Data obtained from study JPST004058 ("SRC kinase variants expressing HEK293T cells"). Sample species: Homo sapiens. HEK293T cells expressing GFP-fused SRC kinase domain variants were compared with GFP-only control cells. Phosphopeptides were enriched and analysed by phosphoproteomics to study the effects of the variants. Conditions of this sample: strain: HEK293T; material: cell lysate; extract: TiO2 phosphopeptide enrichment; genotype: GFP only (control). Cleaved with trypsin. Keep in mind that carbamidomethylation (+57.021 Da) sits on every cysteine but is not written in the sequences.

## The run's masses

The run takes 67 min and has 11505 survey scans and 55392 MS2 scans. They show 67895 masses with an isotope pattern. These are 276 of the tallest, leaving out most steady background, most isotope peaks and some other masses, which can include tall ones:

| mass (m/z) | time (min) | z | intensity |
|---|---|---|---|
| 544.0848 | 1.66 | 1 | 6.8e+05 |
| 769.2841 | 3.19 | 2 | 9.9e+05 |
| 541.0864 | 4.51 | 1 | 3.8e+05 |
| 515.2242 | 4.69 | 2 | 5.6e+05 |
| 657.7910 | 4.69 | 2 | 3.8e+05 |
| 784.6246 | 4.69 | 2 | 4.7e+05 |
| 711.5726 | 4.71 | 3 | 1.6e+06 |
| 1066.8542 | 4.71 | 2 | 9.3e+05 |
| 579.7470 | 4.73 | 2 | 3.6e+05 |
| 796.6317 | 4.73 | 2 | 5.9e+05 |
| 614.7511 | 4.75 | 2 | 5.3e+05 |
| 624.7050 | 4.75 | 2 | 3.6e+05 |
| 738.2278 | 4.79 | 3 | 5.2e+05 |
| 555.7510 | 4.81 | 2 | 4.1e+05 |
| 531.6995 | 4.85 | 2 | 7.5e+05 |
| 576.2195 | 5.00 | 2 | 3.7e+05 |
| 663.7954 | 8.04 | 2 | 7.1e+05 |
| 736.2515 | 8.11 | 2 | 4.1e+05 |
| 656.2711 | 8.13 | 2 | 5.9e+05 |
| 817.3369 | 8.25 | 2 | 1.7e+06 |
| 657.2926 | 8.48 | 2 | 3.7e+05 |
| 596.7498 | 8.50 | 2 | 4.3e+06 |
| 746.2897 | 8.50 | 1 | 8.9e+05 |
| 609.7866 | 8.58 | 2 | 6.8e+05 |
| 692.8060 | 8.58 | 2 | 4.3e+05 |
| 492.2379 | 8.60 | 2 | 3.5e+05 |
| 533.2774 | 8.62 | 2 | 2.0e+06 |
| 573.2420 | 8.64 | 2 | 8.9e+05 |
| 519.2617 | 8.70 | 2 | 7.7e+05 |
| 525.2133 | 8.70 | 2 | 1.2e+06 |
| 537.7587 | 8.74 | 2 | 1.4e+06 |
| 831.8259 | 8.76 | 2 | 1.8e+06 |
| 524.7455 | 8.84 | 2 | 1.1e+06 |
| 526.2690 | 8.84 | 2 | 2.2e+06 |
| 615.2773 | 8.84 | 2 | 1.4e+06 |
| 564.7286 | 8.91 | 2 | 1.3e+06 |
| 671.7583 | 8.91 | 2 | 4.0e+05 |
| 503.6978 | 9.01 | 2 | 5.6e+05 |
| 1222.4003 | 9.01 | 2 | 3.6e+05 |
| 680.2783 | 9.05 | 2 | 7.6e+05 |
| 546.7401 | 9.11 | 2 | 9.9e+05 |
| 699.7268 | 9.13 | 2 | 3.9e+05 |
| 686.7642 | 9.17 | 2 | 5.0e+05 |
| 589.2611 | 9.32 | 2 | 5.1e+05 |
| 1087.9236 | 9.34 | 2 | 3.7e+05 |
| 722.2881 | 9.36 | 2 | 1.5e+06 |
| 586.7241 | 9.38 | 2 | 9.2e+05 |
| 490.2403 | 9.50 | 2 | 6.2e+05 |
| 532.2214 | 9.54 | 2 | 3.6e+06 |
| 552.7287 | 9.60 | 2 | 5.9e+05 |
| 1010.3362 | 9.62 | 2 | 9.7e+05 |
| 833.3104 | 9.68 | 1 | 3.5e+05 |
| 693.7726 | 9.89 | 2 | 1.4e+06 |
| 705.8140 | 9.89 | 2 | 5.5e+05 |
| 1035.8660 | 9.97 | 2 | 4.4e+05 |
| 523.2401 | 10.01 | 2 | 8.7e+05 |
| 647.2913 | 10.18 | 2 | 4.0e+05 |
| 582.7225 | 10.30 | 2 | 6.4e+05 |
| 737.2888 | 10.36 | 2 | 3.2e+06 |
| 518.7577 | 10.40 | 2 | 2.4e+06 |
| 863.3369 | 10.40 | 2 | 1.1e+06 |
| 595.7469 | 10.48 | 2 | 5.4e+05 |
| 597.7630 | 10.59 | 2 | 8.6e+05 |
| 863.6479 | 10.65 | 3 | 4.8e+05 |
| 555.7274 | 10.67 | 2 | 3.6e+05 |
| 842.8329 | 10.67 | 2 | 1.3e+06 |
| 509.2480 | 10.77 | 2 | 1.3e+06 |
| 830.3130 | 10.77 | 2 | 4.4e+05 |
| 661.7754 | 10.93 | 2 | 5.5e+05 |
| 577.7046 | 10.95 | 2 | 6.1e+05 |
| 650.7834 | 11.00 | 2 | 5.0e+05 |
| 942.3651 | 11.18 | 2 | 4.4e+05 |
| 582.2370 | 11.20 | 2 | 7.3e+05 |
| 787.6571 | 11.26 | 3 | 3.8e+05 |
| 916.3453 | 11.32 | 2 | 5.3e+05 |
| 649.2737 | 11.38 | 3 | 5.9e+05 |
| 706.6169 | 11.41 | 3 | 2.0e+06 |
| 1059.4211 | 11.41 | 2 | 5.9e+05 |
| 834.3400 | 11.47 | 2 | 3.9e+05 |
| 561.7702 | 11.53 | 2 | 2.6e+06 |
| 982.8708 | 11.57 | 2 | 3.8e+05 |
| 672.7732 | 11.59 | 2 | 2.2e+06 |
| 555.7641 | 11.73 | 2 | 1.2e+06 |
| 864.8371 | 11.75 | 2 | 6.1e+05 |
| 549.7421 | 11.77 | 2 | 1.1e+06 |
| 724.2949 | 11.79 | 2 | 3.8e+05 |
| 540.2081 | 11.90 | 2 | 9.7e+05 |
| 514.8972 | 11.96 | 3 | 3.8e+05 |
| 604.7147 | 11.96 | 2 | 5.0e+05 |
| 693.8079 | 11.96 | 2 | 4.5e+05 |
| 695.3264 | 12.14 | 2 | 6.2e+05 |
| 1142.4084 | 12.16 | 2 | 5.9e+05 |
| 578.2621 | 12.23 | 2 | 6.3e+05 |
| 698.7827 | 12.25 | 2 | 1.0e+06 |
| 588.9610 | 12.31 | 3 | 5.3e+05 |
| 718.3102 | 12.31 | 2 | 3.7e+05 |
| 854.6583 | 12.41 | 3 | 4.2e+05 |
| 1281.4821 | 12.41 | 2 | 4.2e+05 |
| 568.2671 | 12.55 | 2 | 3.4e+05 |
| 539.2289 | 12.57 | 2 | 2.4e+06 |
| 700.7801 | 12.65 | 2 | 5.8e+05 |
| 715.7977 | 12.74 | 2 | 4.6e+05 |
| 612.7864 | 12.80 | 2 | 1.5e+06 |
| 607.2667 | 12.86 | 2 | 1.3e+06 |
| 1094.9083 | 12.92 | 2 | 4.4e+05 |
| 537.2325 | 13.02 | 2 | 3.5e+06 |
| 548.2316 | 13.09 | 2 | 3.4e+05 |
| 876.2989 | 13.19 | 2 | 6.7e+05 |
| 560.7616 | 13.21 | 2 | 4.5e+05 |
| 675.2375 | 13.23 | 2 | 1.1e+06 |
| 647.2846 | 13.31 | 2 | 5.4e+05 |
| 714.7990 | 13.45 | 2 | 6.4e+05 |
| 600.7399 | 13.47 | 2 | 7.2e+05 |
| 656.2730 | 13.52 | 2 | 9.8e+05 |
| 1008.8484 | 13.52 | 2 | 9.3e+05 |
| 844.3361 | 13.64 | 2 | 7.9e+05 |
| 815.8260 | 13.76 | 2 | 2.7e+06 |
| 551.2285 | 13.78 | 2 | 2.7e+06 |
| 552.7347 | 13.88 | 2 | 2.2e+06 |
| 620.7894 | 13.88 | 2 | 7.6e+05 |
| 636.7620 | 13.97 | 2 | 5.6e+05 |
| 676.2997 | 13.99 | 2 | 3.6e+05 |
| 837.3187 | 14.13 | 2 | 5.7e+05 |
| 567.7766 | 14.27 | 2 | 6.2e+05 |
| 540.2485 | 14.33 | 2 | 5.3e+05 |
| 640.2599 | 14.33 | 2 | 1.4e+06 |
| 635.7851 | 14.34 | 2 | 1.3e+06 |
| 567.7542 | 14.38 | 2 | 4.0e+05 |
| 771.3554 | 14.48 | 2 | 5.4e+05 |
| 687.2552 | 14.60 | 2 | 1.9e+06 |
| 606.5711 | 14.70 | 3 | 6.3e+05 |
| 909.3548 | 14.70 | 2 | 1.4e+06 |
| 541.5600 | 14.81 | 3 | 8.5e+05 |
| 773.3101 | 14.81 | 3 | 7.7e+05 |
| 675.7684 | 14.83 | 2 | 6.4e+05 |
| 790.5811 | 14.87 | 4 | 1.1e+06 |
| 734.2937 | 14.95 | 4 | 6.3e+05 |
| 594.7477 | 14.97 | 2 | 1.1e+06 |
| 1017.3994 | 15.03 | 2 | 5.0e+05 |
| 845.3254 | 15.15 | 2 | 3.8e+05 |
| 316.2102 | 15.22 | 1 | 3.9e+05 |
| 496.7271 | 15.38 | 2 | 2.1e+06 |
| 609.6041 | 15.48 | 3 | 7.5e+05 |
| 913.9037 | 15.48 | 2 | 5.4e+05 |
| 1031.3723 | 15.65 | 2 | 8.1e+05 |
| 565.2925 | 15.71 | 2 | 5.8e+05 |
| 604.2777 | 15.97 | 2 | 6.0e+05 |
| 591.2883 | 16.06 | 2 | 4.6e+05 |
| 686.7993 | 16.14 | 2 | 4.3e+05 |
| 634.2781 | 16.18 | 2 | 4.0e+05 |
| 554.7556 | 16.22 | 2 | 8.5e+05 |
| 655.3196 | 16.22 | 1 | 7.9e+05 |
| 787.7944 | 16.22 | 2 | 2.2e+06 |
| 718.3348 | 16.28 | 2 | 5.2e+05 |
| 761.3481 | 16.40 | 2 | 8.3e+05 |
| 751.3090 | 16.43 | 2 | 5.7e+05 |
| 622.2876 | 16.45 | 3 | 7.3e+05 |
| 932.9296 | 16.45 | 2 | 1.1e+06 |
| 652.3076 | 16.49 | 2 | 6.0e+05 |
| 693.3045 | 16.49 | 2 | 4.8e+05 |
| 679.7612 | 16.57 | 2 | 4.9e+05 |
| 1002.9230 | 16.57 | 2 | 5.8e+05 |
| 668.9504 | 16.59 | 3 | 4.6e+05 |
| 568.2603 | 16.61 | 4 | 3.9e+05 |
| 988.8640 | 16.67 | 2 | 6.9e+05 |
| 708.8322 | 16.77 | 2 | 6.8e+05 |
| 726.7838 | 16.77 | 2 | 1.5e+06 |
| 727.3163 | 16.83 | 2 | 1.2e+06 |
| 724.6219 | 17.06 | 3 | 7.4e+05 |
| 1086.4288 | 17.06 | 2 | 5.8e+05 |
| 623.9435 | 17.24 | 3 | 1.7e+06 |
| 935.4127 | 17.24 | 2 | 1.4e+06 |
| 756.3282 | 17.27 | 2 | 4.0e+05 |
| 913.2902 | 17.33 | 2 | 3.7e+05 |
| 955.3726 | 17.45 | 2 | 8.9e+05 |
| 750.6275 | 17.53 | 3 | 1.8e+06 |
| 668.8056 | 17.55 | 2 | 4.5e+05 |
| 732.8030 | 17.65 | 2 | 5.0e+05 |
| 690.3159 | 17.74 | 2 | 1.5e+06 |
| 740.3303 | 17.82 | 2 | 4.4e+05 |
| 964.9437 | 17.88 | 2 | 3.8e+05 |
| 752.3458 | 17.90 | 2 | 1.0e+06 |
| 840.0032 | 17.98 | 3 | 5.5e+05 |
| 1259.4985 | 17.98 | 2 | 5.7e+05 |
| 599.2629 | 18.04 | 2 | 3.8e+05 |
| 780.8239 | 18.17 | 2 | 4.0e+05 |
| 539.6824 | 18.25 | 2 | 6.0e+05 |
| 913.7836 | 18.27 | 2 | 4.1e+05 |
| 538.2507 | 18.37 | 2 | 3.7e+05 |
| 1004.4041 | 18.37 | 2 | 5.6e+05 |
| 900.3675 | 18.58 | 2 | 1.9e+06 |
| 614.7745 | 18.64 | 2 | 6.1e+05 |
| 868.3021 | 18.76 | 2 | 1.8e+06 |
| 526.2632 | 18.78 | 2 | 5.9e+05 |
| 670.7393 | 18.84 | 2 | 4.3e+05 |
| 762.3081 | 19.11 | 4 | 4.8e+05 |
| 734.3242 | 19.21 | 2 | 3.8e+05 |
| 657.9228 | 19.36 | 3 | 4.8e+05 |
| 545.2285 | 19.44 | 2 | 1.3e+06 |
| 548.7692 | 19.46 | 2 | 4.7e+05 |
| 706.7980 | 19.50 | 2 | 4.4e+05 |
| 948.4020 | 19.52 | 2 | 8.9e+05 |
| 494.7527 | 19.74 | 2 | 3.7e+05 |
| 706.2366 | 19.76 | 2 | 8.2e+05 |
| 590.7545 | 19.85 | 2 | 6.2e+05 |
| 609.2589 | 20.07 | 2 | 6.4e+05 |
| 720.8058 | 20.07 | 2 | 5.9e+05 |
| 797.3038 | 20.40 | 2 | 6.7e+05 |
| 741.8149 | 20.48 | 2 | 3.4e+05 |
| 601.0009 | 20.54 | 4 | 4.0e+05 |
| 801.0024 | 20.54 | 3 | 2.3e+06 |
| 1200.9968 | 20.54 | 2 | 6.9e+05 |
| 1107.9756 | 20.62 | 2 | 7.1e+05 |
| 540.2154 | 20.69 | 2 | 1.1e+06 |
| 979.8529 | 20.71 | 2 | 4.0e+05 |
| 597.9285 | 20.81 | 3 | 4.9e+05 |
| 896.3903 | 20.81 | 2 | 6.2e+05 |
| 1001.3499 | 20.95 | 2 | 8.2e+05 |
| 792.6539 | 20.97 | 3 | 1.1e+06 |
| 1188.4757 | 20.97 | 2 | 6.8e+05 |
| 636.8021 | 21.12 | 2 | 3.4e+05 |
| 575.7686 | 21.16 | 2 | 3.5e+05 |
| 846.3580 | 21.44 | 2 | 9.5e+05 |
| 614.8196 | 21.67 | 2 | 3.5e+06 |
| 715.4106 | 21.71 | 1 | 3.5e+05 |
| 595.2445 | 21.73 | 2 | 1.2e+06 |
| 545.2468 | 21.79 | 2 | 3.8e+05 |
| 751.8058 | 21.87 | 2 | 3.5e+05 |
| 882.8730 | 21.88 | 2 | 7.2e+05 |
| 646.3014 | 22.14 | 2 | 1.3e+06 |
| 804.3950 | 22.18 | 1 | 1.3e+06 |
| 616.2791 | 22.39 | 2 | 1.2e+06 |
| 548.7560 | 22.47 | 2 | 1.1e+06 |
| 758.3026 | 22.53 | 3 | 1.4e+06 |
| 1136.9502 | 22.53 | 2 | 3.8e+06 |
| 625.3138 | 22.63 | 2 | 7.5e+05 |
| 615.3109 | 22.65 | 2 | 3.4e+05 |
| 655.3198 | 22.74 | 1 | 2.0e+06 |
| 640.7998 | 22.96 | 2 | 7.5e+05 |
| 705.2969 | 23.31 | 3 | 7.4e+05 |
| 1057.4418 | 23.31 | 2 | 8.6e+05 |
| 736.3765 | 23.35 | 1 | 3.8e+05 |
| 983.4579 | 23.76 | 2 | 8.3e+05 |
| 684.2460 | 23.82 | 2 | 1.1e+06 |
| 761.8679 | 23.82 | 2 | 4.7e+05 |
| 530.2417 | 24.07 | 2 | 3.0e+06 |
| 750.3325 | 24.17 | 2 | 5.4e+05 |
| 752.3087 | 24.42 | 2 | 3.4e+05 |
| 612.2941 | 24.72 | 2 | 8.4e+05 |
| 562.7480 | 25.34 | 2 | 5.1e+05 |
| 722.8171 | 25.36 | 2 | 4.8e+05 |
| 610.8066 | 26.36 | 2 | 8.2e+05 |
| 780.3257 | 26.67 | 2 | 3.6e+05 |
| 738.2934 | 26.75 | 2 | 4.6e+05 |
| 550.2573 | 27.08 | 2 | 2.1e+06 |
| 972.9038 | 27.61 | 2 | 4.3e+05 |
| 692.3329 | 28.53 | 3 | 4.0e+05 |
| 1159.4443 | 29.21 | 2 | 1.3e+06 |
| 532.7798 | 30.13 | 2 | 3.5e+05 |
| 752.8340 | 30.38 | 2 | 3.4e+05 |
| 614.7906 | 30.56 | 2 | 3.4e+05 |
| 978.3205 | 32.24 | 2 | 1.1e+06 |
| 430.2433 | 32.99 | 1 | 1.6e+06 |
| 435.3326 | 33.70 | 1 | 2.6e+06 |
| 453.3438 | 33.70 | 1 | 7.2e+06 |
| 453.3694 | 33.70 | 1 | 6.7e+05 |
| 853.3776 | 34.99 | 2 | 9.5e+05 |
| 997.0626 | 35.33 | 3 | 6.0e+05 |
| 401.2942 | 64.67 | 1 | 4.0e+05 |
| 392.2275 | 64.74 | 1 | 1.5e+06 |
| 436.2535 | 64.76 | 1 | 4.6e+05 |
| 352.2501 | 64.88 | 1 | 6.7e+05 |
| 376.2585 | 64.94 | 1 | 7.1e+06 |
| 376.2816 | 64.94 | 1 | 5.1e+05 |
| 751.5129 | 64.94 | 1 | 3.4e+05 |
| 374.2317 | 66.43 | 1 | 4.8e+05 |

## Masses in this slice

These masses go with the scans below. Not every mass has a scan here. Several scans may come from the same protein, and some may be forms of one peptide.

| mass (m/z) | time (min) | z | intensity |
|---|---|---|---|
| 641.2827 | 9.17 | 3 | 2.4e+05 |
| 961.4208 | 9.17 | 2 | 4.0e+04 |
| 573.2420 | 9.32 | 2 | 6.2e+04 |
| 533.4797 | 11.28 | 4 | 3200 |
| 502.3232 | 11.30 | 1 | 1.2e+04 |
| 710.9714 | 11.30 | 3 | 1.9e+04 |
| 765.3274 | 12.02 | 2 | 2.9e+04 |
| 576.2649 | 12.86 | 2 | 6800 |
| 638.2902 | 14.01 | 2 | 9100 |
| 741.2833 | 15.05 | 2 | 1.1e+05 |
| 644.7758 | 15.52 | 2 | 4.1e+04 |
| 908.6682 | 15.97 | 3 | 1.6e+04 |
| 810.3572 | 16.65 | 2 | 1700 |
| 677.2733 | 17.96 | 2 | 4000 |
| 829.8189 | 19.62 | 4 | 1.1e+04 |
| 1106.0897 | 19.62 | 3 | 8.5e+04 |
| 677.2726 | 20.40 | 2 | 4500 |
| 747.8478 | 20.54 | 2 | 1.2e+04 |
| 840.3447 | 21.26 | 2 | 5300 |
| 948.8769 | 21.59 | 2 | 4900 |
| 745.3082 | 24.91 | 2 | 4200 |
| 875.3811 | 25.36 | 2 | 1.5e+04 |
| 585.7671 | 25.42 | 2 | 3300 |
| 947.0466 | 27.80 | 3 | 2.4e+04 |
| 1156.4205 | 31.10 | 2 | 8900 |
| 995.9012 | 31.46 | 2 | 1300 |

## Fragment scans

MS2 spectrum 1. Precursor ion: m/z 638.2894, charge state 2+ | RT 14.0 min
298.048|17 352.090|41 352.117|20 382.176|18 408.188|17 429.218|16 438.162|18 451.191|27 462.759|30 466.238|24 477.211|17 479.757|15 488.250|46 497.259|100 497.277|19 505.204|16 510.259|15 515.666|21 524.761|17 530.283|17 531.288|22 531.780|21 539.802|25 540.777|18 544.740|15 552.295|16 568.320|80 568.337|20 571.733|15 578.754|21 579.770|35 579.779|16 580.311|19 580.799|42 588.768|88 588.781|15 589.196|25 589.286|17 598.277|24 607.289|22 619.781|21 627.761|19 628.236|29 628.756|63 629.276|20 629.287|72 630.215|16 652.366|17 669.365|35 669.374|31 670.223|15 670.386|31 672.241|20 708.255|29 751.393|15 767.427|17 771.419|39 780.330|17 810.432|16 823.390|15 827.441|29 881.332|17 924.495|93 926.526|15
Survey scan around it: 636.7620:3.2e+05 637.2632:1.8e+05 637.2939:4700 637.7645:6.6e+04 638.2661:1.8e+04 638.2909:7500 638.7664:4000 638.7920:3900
Peptide matches: {"PSS(ph)PGTTPPQAR": "highly likely"}
From: Chromatin assembly factor 1 subunit B (CHAF1B, Q13112)
Fragment matches:
* 352.090 = b3
* 408.188 = b5-H3PO4
* 497.259 = y10-H3PO4++
* 540.777 = y11-H3PO4++
* 568.320 = y5
* 589.196 = b6-H2O
* 629.287 = parent-H2O++
* 669.365 = y6
* 708.255 = b7
* 827.441 = y8
* 924.495 = y9

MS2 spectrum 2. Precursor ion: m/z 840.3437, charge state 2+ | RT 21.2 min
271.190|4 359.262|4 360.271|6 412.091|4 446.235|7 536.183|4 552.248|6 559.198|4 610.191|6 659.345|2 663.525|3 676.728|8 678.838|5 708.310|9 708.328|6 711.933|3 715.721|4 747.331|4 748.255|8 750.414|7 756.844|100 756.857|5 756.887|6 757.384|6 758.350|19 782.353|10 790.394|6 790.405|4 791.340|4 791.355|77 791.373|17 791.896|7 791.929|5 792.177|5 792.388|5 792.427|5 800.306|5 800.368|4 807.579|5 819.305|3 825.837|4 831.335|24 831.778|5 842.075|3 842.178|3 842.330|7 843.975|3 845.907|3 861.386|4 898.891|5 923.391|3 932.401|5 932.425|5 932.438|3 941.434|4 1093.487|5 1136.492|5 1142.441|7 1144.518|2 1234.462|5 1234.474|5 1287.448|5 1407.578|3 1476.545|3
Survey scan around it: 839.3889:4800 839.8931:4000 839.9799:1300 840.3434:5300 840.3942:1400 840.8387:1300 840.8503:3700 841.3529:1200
Peptide matches: {"S(ph)PRDPDANWDSPSR": "almost certain"}
From: AF4/FMR2 family member 4 (AFF4, Q9UHB7)
Fragment matches:
* 446.235 = y4
* 536.183 = b4
* 708.310 = y12++
* 747.331 = y6
* 748.255 = b6
* 756.844 = y13++
* 791.355 = parent-H3PO4++
* 819.305 = b7
* 831.335 = parent-H2O++
* 861.386 = y7
* 932.425 = y8
* 1136.492 = b10-H3PO4
* 1144.518 = y10
* 1234.462 = b10
* 1407.578 = b13-H3PO4

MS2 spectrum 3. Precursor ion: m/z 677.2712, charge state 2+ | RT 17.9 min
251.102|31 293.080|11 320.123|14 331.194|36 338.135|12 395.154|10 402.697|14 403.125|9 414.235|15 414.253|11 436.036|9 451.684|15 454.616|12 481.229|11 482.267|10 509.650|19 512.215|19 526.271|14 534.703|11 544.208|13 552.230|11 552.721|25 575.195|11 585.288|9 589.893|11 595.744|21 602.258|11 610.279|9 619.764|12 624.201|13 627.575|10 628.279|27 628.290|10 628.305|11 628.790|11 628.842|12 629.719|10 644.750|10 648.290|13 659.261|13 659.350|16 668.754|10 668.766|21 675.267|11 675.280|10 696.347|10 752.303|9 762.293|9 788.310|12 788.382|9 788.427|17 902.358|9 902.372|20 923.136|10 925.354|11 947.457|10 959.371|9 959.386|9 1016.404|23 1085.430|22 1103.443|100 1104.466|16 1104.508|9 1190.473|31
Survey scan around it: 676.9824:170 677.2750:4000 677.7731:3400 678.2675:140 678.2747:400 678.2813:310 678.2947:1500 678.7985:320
Peptide matches: {"YSSGGNFET(ph)PSK": "highly likely", "YSSGGNFETPS(ph)K": "less likely"}
From: Occludin (OCLN, Q16625)
Fragment matches (first sequence):
* 251.102 = b2
* 320.123 = b3-H2O
* 331.194 = y3
* 338.135 = b3
* 395.154 = b4
* 402.697 = y7-H3PO4++
* 414.235 = y4-H3PO4
* 451.684 = y7++
* 512.215 = y4
* 552.230 = y10++
* 595.744 = y11++
* 628.279 = parent-H3PO4++
* 668.754 = parent-NH3++
* 788.310 = y6
* 902.372 = y7
* 925.354 = b9-H3PO4
* 959.386 = y8
* 1016.404 = y9
* 1085.430 = y10-H2O
* 1103.443 = y10
* 1190.473 = y11

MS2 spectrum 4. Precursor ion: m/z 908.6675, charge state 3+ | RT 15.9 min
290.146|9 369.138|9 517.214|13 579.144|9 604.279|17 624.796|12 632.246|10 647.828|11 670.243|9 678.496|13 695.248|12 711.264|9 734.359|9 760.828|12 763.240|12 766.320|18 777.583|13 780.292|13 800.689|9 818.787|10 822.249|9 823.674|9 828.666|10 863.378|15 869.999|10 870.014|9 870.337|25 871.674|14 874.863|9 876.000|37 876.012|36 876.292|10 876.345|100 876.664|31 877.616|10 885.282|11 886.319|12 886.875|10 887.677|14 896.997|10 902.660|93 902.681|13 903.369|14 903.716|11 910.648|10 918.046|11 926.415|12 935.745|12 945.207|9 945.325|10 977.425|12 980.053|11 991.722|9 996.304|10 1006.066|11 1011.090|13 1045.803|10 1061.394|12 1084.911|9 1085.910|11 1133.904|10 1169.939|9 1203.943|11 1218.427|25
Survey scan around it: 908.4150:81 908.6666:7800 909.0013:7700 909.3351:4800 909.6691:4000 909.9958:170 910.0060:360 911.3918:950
Peptide matches: {"EGEAAGGDHETES(ph)TS(ph)DKETDIDDR": "less likely", "EGEAAGGDHET(ph)ESTS(ph)DKETDIDDR": "less likely", "EGEAAGGDHETEST(ph)S(ph)DKETDIDDR": "less likely", "EGEAAGGDHET(ph)ES(ph)TSDKETDIDDR": "less likely"}
From: Phosphatidate cytidylyltransferase 1 (CDS1, Q92903), if the peptide is right
Fragment matches (first sequence):
* 290.146 = y2
* 369.138 = b4-H2O
* 863.378 = y7
* 876.012 = parent-H3PO4+++
* 876.345 = parent-H3PO4+++ M+1
* 886.319 = y14++
* 902.660 = parent-H2O+++
* 1084.911 = y19-H3PO4++
* 1133.904 = y19++

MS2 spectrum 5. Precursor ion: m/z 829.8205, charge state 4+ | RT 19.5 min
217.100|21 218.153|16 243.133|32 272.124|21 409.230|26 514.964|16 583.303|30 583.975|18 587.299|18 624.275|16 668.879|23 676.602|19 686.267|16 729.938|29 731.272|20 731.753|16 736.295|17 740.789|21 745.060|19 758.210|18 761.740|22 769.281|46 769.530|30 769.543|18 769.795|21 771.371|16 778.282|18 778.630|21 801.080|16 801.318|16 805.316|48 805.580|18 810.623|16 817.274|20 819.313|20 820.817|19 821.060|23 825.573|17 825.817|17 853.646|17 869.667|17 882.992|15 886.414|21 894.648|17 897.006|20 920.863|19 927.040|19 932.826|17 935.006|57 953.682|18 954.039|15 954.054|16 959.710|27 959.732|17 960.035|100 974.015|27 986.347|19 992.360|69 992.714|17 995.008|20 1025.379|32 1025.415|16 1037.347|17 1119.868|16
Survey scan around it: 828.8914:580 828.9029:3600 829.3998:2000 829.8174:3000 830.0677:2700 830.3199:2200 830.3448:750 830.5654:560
Peptide matches: {"ELVGDTGS(ph)QEGDHEPS(ph)GSETEEDTSSSPHR": "less likely", "ELVGDTGSQEGDHEPS(ph)GS(ph)ETEEDTSSSPHR": "less likely", "ELVGDTGS(ph)QEGDHEPSGS(ph)ETEEDTSSSPHR": "less likely", "ELVGDT(ph)GSQEGDHEPS(ph)GSETEEDTSSSPHR": "less likely"}
From: Small integral membrane protein 13 (SMIM13, P0DJ93), if the peptide is right
Fragment matches (first sequence):
* 243.133 = b2
* 272.124 = internal VGD
* 409.230 = y3
* 583.303 = y5
* 769.281 = y28++++
* 769.530 = y28++++ M+1
* 771.371 = y7
* 805.316 = parent-H3PO4++++
* 825.573 = parent-NH3++++
* 825.817 = parent-NH3++++ M+1
* 886.414 = y8
* 935.006 = y25+++
* 992.360 = y27+++
* 1025.379 = y28+++

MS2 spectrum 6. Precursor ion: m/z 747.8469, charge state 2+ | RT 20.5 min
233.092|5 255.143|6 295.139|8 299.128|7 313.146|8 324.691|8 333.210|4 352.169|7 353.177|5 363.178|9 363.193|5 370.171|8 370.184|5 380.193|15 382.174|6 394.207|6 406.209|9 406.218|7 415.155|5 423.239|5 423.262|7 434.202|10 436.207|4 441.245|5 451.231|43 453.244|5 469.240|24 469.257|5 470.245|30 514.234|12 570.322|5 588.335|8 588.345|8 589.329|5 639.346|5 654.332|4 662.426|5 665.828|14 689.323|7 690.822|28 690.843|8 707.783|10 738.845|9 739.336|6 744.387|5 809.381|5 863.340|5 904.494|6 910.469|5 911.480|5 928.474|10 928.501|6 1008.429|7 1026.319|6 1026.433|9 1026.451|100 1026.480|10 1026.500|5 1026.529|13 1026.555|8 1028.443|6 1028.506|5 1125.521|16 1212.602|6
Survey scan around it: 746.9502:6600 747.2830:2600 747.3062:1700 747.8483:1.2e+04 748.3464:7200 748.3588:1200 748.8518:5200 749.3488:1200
Peptide matches: {"GGPASVPSSS(ph)PGTSVK": "about even", "GGPASVPSS(ph)SPGTSVK": "less likely"}
From: Cytoplasmic dynein 1 light intermediate chain 2 (DYNC1LI2, O43237)
Fragment matches (first sequence):
* 333.210 = y3
* 370.171 = b5
* 441.245 = a6
* 451.231 = b6-H2O
* 469.240 = b6
* 570.322 = y6-H2O
* 588.335 = y6
* 690.822 = y14++
* 738.845 = parent-H2O++
* 739.336 = parent-NH3++
* 744.387 = y8-H3PO4
* 809.381 = b10-H3PO4
* 928.474 = y10-H3PO4
* 1008.429 = y10-H2O
* 1026.451 = y10
* 1125.521 = y11

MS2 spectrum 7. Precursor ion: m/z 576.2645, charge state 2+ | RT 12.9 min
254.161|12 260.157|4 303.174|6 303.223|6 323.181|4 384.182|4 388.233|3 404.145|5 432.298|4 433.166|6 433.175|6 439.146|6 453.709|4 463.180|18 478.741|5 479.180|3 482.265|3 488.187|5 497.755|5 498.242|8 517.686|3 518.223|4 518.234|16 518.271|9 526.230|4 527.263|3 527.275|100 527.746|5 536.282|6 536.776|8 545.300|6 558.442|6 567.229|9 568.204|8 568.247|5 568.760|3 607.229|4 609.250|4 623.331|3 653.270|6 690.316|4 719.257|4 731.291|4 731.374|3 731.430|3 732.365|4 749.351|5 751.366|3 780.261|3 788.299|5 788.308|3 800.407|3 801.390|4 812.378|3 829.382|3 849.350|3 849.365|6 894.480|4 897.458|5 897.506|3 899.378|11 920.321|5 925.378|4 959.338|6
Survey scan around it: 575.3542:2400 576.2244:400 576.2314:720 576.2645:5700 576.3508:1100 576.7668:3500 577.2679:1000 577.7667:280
Peptide matches: {"RPS(ph)GELEQR": "almost certain"}
From: Outer dynein arm-docking complex subunit 4 (ODAD4, Q96NG3)
Fragment matches:
* 254.161 = b2
* 303.174 = y2
* 323.181 = b3-H3PO4
* 527.275 = parent-H3PO4++
* 545.300 = y4
* 607.229 = b5
* 731.374 = y6
* 751.366 = b7-H3PO4
* 849.350 = b7
* 897.458 = y8-H3PO4

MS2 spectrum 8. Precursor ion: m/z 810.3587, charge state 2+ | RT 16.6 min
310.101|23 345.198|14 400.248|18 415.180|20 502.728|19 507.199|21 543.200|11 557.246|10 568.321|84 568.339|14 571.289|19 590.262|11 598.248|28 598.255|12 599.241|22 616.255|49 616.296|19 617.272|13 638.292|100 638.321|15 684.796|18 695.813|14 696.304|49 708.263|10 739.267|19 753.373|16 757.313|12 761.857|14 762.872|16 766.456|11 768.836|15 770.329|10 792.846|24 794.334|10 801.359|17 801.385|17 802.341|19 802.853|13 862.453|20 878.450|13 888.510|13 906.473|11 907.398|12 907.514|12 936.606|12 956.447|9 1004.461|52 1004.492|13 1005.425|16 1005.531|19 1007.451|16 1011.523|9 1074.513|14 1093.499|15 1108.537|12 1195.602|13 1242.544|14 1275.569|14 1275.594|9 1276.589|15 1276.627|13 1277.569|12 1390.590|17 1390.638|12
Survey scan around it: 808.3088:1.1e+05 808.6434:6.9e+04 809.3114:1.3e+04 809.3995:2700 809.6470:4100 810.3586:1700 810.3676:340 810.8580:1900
Peptide matches: {"TQDPSSPGTT(ph)PPQAR": "highly likely", "TQDPSSPGT(ph)TPPQAR": "less likely"}
From: Chromatin assembly factor 1 subunit B (CHAF1B, Q13112)
Fragment matches (first sequence):
* 502.728 = y9++
* 568.321 = y5
* 598.248 = b6-H2O
* 599.241 = b6-NH3
* 616.255 = b6
* 638.292 = y12++
* 695.813 = y13++
* 770.329 = b8
* 801.359 = parent-H2O++
* 906.473 = y9-H3PO4
* 907.398 = y8
* 1004.461 = y9
* 1275.569 = y12
* 1276.589 = b13-H3PO4
* 1390.590 = y13

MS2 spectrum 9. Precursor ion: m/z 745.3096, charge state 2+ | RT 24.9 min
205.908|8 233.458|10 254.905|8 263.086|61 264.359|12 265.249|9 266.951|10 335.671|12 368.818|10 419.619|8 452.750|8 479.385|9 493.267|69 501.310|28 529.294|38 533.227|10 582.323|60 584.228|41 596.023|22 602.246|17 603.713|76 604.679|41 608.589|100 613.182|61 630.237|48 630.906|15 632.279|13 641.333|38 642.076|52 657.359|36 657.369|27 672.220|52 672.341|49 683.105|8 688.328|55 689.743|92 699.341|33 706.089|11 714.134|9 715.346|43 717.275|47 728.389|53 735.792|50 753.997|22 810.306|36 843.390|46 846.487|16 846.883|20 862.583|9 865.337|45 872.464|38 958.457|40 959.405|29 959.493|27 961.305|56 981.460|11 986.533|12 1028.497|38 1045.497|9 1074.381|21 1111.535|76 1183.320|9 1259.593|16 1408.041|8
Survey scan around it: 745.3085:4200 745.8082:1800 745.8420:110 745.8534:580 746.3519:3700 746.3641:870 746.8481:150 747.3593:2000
Peptide matches: {"SGSALLQS(ph)QSSTED": "about even", "SGSALLQSQS(ph)STED": "less likely"}
From: E3 ubiquitin-protein ligase BRE1A (RNF20, Q5VTR2)
Fragment matches (first sequence):
* 263.086 = y2
* 529.294 = b6
* 657.359 = b7
* 961.305 = y8
* 1028.497 = b11-H3PO4
* 1074.381 = y9

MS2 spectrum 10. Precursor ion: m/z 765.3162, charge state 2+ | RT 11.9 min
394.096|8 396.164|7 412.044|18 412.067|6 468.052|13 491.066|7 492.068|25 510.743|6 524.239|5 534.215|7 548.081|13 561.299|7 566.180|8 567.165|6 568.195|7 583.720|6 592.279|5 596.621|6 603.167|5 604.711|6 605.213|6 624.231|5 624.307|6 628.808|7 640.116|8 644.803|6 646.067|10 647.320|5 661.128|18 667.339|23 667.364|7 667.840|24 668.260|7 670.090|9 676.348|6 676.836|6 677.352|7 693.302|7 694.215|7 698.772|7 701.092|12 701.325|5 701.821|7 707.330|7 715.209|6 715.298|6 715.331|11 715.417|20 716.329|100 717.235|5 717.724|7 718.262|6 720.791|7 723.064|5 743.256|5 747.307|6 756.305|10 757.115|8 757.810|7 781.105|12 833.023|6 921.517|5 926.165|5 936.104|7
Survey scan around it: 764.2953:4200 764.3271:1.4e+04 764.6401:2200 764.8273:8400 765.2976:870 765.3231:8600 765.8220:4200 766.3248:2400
Peptide matches: {"GSS(ph)AQHS(ph)PSSLRR": "about even", "GS(ph)SAQHS(ph)PSSLRR": "less likely"}
From: Endonuclease/exonuclease/phosphatase family domain-containing protein 1 (EEPD1, Q7L9B9)
Fragment matches (first sequence):
* 693.302 = y11++
* 715.417 = y6
* 716.329 = parent-H3PO4++
* 717.235 = b7-H3PO4
* 756.305 = parent-H2O++
* 921.517 = y8-H3PO4

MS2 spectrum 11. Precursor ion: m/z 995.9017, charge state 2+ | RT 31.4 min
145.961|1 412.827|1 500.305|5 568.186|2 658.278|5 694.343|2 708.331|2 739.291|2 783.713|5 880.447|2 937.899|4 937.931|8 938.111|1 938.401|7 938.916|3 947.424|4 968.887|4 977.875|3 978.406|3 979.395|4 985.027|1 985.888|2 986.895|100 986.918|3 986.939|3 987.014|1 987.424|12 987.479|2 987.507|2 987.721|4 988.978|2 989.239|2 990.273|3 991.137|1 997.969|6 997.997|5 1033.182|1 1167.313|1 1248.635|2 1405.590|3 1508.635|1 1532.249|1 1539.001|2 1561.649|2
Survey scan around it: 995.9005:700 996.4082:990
Peptide matches: unknown

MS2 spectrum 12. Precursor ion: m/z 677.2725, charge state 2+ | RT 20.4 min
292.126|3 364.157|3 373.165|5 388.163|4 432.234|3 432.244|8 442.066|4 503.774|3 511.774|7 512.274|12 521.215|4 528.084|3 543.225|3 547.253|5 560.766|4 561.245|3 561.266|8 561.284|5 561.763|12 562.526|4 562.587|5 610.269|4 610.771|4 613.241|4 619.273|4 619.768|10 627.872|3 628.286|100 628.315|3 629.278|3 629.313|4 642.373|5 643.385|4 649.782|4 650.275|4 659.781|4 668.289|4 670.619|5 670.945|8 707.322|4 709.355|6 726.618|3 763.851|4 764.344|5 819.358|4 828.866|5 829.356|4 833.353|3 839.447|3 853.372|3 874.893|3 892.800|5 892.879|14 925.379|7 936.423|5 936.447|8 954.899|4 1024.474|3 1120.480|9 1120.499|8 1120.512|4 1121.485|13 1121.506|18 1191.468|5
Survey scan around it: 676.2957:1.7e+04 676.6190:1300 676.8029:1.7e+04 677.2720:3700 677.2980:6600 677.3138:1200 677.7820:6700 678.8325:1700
Peptide matches: {"YS(ph)SGGNFETPSK": "about even", "YSS(ph)GGNFETPSK": "about even"}
From: Occludin (OCLN, Q16625)
Fragment matches (first sequence):
* 432.244 = y4
* 561.284 = y5
* 628.286 = parent-H3PO4++
* 925.379 = b9-H3PO4
* 936.447 = y9

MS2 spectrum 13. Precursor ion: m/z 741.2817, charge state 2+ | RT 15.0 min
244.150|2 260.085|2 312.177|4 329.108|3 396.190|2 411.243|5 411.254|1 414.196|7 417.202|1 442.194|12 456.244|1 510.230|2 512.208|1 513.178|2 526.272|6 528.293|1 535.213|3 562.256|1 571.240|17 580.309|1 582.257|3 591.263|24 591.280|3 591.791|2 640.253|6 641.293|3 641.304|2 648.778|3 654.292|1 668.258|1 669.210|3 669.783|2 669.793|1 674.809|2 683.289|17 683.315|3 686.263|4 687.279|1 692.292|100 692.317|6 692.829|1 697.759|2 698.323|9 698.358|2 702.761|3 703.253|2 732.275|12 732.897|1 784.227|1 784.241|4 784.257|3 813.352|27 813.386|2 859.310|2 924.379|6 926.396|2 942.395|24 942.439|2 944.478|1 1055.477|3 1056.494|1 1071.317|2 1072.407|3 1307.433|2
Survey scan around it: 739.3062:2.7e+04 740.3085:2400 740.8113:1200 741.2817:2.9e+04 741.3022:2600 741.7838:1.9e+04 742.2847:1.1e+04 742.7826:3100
Peptide matches: {"SDGS(ph)LEDGDDVHR": "almost certain"}
From: Serine incorporator 1 (SERINC1, Q9NRX5)
Fragment matches:
* 260.085 = b3
* 312.177 = y2
* 329.108 = b4-H3PO4
* 411.243 = y3
* 442.194 = b5-H3PO4
* 526.272 = y4
* 571.240 = b6-H3PO4
* 591.263 = y11-H3PO4++
* 640.253 = y11++
* 641.304 = y5
* 648.778 = y12-H3PO4++
* 669.210 = b6
* 686.263 = b7-H3PO4
* 692.292 = parent-H3PO4++
* 697.759 = y12++
* 698.323 = y6
* 732.275 = parent-H2O++
* 784.241 = b7
* 813.352 = y7
* 924.379 = y8-H2O
* 942.395 = y8
* 1055.477 = y9
* 1071.317 = b10
* 1072.407 = b11-H3PO4
* 1307.433 = b12

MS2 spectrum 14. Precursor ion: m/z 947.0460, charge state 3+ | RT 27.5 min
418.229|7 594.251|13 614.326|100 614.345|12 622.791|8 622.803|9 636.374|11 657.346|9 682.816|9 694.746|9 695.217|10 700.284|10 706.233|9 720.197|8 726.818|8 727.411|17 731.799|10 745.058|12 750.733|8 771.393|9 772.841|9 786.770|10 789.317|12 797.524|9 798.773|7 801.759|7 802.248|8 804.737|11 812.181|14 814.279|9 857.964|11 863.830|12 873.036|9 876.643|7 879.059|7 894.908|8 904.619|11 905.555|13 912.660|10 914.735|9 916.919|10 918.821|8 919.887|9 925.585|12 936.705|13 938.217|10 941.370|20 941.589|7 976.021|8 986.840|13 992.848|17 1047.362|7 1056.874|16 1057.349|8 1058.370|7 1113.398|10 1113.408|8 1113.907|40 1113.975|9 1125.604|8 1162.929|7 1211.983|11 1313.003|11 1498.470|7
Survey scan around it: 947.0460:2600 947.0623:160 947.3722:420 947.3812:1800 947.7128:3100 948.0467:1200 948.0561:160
Peptide matches: {"S(ph)QTTTERDS(ph)DTDVEEEELPVENR": "less likely", "S(ph)QTTTERDSDT(ph)DVEEEELPVENR": "less likely", "S(ph)QTT(ph)TERDSDTDVEEEELPVENR": "less likely", "S(ph)QTTT(ph)ERDSDTDVEEEELPVENR": "less likely"}
From: Mediator of DNA damage checkpoint protein 1 (MDC1, Q14676), if the peptide is right
Fragment matches (first sequence):
* 614.326 = y5
* 727.411 = y6
* 798.773 = b13++
* 918.821 = b15-H2O++
* 941.370 = parent-NH3+++
* 1056.874 = b17++
* 1113.408 = b18++

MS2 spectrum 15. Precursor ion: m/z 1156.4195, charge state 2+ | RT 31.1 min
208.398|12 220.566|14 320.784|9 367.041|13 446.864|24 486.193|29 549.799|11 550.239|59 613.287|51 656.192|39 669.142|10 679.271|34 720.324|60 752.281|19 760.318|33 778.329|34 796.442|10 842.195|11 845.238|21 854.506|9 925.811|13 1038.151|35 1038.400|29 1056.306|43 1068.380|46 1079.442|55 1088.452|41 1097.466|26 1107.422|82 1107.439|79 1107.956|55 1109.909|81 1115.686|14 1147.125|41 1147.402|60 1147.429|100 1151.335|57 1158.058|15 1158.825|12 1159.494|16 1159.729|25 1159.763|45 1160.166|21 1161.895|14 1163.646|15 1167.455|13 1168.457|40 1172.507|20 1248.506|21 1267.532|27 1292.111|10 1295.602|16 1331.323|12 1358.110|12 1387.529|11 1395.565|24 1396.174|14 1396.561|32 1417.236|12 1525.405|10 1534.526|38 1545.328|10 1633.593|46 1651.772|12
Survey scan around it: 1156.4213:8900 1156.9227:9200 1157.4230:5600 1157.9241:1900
Peptide matches: {"FGESEEVEMEVES(ph)DEEDDK": "highly likely"}
From: Splicing factor 3A subunit 1 (SF3A1, Q15459)
Fragment matches:
* 760.318 = b7-H2O
* 778.329 = b7
* 1038.400 = b9
* 1107.439 = parent-H3PO4++
* 1167.455 = b10
* 1248.506 = b11-H2O
* 1395.565 = b12
* 1396.561 = b12 M+1
* 1534.526 = y12
* 1633.593 = y13

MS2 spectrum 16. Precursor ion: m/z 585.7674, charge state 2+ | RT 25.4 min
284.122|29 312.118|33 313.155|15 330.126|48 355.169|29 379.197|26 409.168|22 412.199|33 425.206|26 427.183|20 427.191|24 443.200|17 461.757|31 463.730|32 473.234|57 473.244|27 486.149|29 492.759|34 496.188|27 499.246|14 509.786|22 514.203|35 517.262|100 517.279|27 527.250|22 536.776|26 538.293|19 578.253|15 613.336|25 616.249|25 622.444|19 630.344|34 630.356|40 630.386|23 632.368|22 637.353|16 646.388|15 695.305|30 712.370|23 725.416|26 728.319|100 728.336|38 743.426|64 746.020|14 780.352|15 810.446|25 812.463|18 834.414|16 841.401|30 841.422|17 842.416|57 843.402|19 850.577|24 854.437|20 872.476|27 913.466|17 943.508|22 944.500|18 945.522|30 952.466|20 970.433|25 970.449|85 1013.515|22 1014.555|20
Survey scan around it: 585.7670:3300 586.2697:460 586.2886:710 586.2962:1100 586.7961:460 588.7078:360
Peptide matches: {"EAELLTS(ph)AEK": "more likely than not", "EAELLT(ph)SAEK": "less likely"}
From: Mitotic checkpoint serine/threonine-protein kinase BUB1 beta (BUB1B, O60566)
Fragment matches (first sequence):
* 312.118 = b3-H2O
* 330.126 = b3
* 412.199 = y7-H2O++
* 425.206 = b4-H2O
* 496.188 = y4-H2O
* 517.262 = y5-H3PO4
* 536.776 = parent-H3PO4++
* 538.293 = b5-H2O
* 630.344 = y6-H3PO4
* 728.319 = y6
* 743.426 = y7-H3PO4
* 841.401 = y7
* 872.476 = y8-H3PO4
* 943.508 = y9-H3PO4
* 970.449 = y8

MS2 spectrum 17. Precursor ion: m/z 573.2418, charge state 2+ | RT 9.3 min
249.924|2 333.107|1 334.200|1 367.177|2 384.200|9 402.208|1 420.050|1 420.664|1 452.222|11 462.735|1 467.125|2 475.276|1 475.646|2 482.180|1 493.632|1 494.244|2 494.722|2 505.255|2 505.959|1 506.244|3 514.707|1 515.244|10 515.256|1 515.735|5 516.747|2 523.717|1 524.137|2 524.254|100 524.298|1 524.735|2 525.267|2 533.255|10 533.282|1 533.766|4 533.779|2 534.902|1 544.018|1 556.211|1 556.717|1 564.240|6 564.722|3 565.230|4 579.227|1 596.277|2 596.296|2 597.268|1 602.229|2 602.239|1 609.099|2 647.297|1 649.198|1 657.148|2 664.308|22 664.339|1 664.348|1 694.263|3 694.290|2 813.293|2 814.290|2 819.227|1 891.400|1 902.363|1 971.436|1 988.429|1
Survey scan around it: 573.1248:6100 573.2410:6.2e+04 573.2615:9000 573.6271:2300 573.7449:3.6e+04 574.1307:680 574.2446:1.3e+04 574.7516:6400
Peptide matches: {"RSAS(ph)PDYNR": "highly likely", "RS(ph)ASPDYNR": "less likely"}
From: E3 ubiquitin-protein ligase TRIP12 (TRIP12, Q14669)
Fragment matches (first sequence):
* 384.200 = b4-H3PO4
* 452.222 = y3
* 482.180 = b4
* 524.254 = parent-H3PO4++
* 564.240 = parent-H2O++
* 564.722 = parent-NH3++
* 579.227 = b5
* 596.277 = b6-H3PO4
* 664.308 = y5
* 694.263 = b6
* 813.293 = y6-H2O
* 814.290 = y6-NH3
* 891.400 = y8-H3PO4

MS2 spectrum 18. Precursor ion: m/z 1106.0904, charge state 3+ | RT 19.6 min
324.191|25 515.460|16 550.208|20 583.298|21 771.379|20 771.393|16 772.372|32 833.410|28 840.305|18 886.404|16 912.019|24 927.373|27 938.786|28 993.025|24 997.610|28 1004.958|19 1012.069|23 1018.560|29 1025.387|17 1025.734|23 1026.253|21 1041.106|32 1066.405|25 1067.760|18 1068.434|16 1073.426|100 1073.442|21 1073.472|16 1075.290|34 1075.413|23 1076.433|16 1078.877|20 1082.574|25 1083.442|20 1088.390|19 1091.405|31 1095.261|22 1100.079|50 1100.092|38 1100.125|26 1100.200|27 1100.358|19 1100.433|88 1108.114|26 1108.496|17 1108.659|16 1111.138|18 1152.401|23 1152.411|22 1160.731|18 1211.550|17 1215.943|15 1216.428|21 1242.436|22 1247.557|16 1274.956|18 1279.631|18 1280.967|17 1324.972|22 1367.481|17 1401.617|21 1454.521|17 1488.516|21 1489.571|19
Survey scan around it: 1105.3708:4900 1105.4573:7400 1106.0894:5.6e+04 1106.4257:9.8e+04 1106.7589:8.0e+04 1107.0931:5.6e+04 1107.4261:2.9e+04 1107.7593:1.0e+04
Peptide matches: {"ELVGDTGSQEGDHEPS(ph)GS(ph)ETEEDTSSSPHR": "less likely", "ELVGDTGS(ph)QEGDHEPSGS(ph)ETEEDTSSSPHR": "less likely", "ELVGDTGSQEGDHEPSGS(ph)ET(ph)EEDTSSSPHR": "less likely", "ELVGDTGSQEGDHEPS(ph)GSET(ph)EEDTSSSPHR": "less likely"}
From: Small integral membrane protein 13 (SMIM13, P0DJ93), if the peptide is right
Fragment matches (first sequence):
* 324.191 = b3-H2O
* 583.298 = y5
* 771.379 = y7
* 886.404 = y8
* 1025.387 = y28+++
* 1073.426 = parent-H3PO4+++
* 1073.472 = b11
* 1100.079 = parent-H2O+++
* 1215.943 = b22++
* 1367.481 = b25++
* 1454.521 = b27++

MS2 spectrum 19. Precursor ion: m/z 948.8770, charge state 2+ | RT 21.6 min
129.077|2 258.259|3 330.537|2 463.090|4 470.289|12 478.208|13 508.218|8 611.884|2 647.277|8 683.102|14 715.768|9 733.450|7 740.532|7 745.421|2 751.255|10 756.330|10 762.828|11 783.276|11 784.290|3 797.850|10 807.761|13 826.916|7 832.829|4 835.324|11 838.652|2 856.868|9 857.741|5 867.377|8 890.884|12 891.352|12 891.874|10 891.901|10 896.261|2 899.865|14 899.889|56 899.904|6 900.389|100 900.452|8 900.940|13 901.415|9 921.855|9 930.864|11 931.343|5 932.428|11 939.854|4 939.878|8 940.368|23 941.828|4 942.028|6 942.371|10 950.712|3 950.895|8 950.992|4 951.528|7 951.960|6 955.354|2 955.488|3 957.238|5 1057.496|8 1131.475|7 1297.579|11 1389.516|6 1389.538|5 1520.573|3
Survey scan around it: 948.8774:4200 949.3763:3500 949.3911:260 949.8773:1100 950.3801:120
Peptide matches: {"DLTHS(ph)DSESSLHMSDR": "more likely than not", "DLTHSDS(ph)ESSLHMSDR": "less likely"}
From: Stromal interaction molecule 1 (STIM1, Q13586)
Fragment matches (first sequence):
* 508.218 = y4
* 715.768 = y12++
* 784.290 = y13++
* 891.352 = y15++
* 899.889 = parent-H3PO4++
* 900.389 = parent-H3PO4++ M+1
* 932.428 = y8
* 939.878 = parent-H2O++
* 940.368 = parent-NH3++
* 1131.475 = y10-NH3
* 1389.538 = b12
* 1520.573 = b13

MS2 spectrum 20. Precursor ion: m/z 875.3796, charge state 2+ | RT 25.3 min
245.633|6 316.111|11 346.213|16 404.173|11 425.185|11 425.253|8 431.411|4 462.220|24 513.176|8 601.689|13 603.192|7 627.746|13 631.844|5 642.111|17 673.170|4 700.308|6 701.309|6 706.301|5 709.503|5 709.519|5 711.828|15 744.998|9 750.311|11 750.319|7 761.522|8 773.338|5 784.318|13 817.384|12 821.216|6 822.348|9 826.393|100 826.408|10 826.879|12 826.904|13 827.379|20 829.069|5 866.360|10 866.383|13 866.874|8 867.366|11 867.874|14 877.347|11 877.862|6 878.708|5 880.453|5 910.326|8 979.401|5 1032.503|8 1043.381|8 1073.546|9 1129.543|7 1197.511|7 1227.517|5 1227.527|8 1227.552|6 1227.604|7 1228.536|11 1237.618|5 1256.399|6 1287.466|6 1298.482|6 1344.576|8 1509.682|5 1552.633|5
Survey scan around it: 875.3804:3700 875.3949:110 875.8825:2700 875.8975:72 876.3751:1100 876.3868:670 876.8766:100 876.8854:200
Peptide matches: {"KLNS(ph)PEETAFQT(ph)PK": "highly likely"}
From: Nucleoporin NDC1 (NDC1, Q9BTX1)
Fragment matches:
* 425.185 = y3
* 425.253 = b4-H3PO4
* 700.308 = y5
* 826.393 = parent-H3PO4++
* 866.383 = parent-H2O++
* 866.874 = parent-NH3++
* 979.401 = b8
* 1032.503 = y9-H3PO4
* 1129.543 = y10-H3PO4
* 1197.511 = b10
* 1227.527 = y10
* 1227.604 = b11-H3PO4
* 1228.536 = y10 M+1

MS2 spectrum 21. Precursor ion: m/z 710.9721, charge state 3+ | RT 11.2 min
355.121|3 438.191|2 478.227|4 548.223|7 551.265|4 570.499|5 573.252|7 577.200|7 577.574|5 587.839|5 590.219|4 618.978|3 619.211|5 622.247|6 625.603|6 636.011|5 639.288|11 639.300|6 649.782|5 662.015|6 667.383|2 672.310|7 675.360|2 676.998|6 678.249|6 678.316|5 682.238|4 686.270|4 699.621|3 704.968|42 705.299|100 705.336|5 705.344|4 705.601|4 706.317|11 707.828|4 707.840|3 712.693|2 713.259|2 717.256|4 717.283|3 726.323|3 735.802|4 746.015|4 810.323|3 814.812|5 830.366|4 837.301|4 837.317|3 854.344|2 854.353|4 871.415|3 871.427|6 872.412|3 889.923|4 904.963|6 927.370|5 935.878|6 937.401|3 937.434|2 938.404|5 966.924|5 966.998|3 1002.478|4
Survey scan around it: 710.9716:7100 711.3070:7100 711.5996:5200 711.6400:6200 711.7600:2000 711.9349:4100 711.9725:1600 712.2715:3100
Peptide matches: {"QEDTENHPKT(ph)PESAPENK": "highly likely"}
From: Msx2-interacting protein (SPEN, Q96T58)
Fragment matches:
* 355.121 = b3-H2O
* 622.247 = b10-NH3++
* 639.288 = y11++
* 678.316 = parent-H3PO4+++
* 704.968 = parent-H2O+++
* 705.299 = parent-NH3+++
* 707.828 = y12++
* 717.256 = b6
* 837.301 = b7-NH3
* 854.344 = b7
* 871.415 = y8
* 872.412 = y8 M+1
* 927.370 = b16-NH3++
* 935.878 = b16++
* 937.401 = y16++

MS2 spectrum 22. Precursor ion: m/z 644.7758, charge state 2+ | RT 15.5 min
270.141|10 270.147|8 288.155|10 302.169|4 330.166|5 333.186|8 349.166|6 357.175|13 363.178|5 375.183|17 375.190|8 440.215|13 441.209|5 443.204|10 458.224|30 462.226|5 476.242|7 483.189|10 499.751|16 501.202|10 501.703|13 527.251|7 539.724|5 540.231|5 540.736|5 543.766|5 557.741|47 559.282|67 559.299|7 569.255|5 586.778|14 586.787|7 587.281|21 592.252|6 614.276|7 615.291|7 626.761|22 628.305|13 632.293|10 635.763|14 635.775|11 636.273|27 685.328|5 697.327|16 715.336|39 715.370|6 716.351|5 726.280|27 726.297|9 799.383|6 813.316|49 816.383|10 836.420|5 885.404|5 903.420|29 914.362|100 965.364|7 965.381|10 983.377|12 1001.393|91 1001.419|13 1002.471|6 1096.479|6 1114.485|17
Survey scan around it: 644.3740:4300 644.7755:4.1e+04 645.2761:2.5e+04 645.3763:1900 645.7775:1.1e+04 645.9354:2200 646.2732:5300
Peptide matches: {"SSLSTSS(ph)PESAR": "almost certain"}
From: PACRG-like protein (PACRGL, Q8N7B6)
Fragment matches:
* 270.147 = b3-H2O
* 288.155 = b3
* 302.169 = internal LST
* 333.186 = y3
* 357.175 = b4-H2O
* 375.190 = b4
* 458.224 = b5-H2O
* 462.226 = y4
* 476.242 = b5
* 501.202 = y9++
* 501.703 = y9++ M+1
* 557.741 = y10++
* 559.282 = y5
* 592.252 = y11-H2O++
* 628.305 = y6-H3PO4
* 632.293 = b7-H3PO4
* 635.775 = parent-H2O++
* 636.273 = parent-NH3++
* 715.336 = y7-H3PO4
* 726.280 = y6
* 813.316 = y7
* 816.383 = y8-H3PO4
* 903.420 = y9-H3PO4
* 914.362 = y8
* 983.377 = y9-H2O
* 1001.393 = y9
* 1096.479 = y10-H2O
* 1114.485 = y10

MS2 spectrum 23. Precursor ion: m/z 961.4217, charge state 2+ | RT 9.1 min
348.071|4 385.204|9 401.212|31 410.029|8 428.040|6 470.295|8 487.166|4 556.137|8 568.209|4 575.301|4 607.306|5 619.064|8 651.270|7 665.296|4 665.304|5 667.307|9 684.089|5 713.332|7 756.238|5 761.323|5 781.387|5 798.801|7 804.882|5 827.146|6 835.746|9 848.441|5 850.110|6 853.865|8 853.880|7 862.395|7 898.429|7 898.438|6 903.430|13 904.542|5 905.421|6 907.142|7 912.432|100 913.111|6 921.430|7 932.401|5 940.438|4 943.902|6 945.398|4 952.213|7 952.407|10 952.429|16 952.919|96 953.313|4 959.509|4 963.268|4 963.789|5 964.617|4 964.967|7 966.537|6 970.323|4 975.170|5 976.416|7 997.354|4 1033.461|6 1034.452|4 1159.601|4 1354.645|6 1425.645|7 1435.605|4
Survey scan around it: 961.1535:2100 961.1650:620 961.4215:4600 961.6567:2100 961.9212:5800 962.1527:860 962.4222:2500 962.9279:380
Peptide matches: {"NTPSQHSHSIQHS(ph)PER": "highly likely"}
From: Bcl-2-associated transcription factor 1 (BCLAF1, Q9NYF8)
Fragment matches:
* 401.212 = y3
* 568.209 = y4
* 607.306 = y5-H3PO4
* 665.304 = b6
* 761.323 = b13++
* 804.882 = y14-H3PO4++
* 848.441 = y7-H3PO4
* 853.880 = y14++
* 912.432 = parent-H3PO4++
* 952.407 = parent-H2O++
* 952.919 = parent-NH3++
* 976.416 = b9
* 1033.461 = y8
* 1354.645 = b12

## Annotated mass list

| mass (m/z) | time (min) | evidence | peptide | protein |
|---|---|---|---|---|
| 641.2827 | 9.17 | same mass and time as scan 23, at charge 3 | NTPSQHSHSIQHS(ph)PER | BCLAF1 |
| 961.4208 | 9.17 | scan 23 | NTPSQHSHSIQHS(ph)PER | BCLAF1 |
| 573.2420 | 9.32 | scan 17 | RSAS(ph)PDYNR (site uncertain) | TRIP12 |
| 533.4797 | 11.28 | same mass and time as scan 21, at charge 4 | QEDTENHPKT(ph)PESAPENK | SPEN |
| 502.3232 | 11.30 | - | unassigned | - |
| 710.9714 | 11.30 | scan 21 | QEDTENHPKT(ph)PESAPENK | SPEN |
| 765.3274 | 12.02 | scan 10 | GSS(ph)AQHS(ph)PSSLRR (site uncertain) | EEPD1 |
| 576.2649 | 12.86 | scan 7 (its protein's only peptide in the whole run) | RPS(ph)GELEQR | ODAD4 (rests on one peptide) |
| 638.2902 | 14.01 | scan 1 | PSS(ph)PGTTPPQAR | CHAF1B |
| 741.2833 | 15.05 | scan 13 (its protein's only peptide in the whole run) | SDGS(ph)LEDGDDVHR | SERINC1 (rests on one peptide) |
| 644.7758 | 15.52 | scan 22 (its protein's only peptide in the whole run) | SSLSTSS(ph)PESAR | PACRGL (rests on one peptide) |
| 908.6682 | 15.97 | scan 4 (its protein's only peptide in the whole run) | EGEAAGGDHETES(ph)TS(ph)DKETDIDDR (only a guess) | CDS1, if the peptide is right (rests on one peptide) |
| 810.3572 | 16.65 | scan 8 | TQDPSSPGTT(ph)PPQAR (site uncertain) | CHAF1B |
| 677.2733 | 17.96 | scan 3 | YSSGGNFET(ph)PSK (site uncertain) | OCLN |
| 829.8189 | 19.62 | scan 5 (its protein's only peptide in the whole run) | ELVGDTGS(ph)QEGDHEPS(ph)GSETEEDTSSSPHR (only a guess) | SMIM13, if the peptide is right (rests on one peptide) |
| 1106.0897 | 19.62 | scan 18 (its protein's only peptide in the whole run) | ELVGDTGSQEGDHEPS(ph)GS(ph)ETEEDTSSSPHR (only a guess) | SMIM13, if the peptide is right (rests on one peptide) |
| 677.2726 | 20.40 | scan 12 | YS(ph)SGGNFETPSK (site uncertain) | OCLN |
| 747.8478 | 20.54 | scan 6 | GGPASVPSSS(ph)PGTSVK (site uncertain) | DYNC1LI2 |
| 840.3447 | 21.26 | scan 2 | S(ph)PRDPDANWDSPSR | AFF4 |
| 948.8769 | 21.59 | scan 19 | DLTHS(ph)DSESSLHMSDR (site uncertain) | STIM1 |
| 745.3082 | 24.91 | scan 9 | SGSALLQS(ph)QSSTED (site uncertain) | RNF20 |
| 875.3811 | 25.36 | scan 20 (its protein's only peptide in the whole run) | KLNS(ph)PEETAFQT(ph)PK | NDC1 (rests on one peptide) |
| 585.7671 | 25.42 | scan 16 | EAELLTS(ph)AEK (site uncertain) | BUB1B |
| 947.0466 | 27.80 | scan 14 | S(ph)QTTTERDS(ph)DTDVEEEELPVENR (only a guess) | MDC1, if the peptide is right |
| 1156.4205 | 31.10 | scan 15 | FGESEEVEMEVES(ph)DEEDDK | SF3A1 |
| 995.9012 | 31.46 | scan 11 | unassigned | - |

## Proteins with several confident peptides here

- Scans 1 and 8: 2 peptides of Chromatin assembly factor 1 subunit B (CHAF1B, Q13112). These scans cover residues 424-438 of its 559 residues.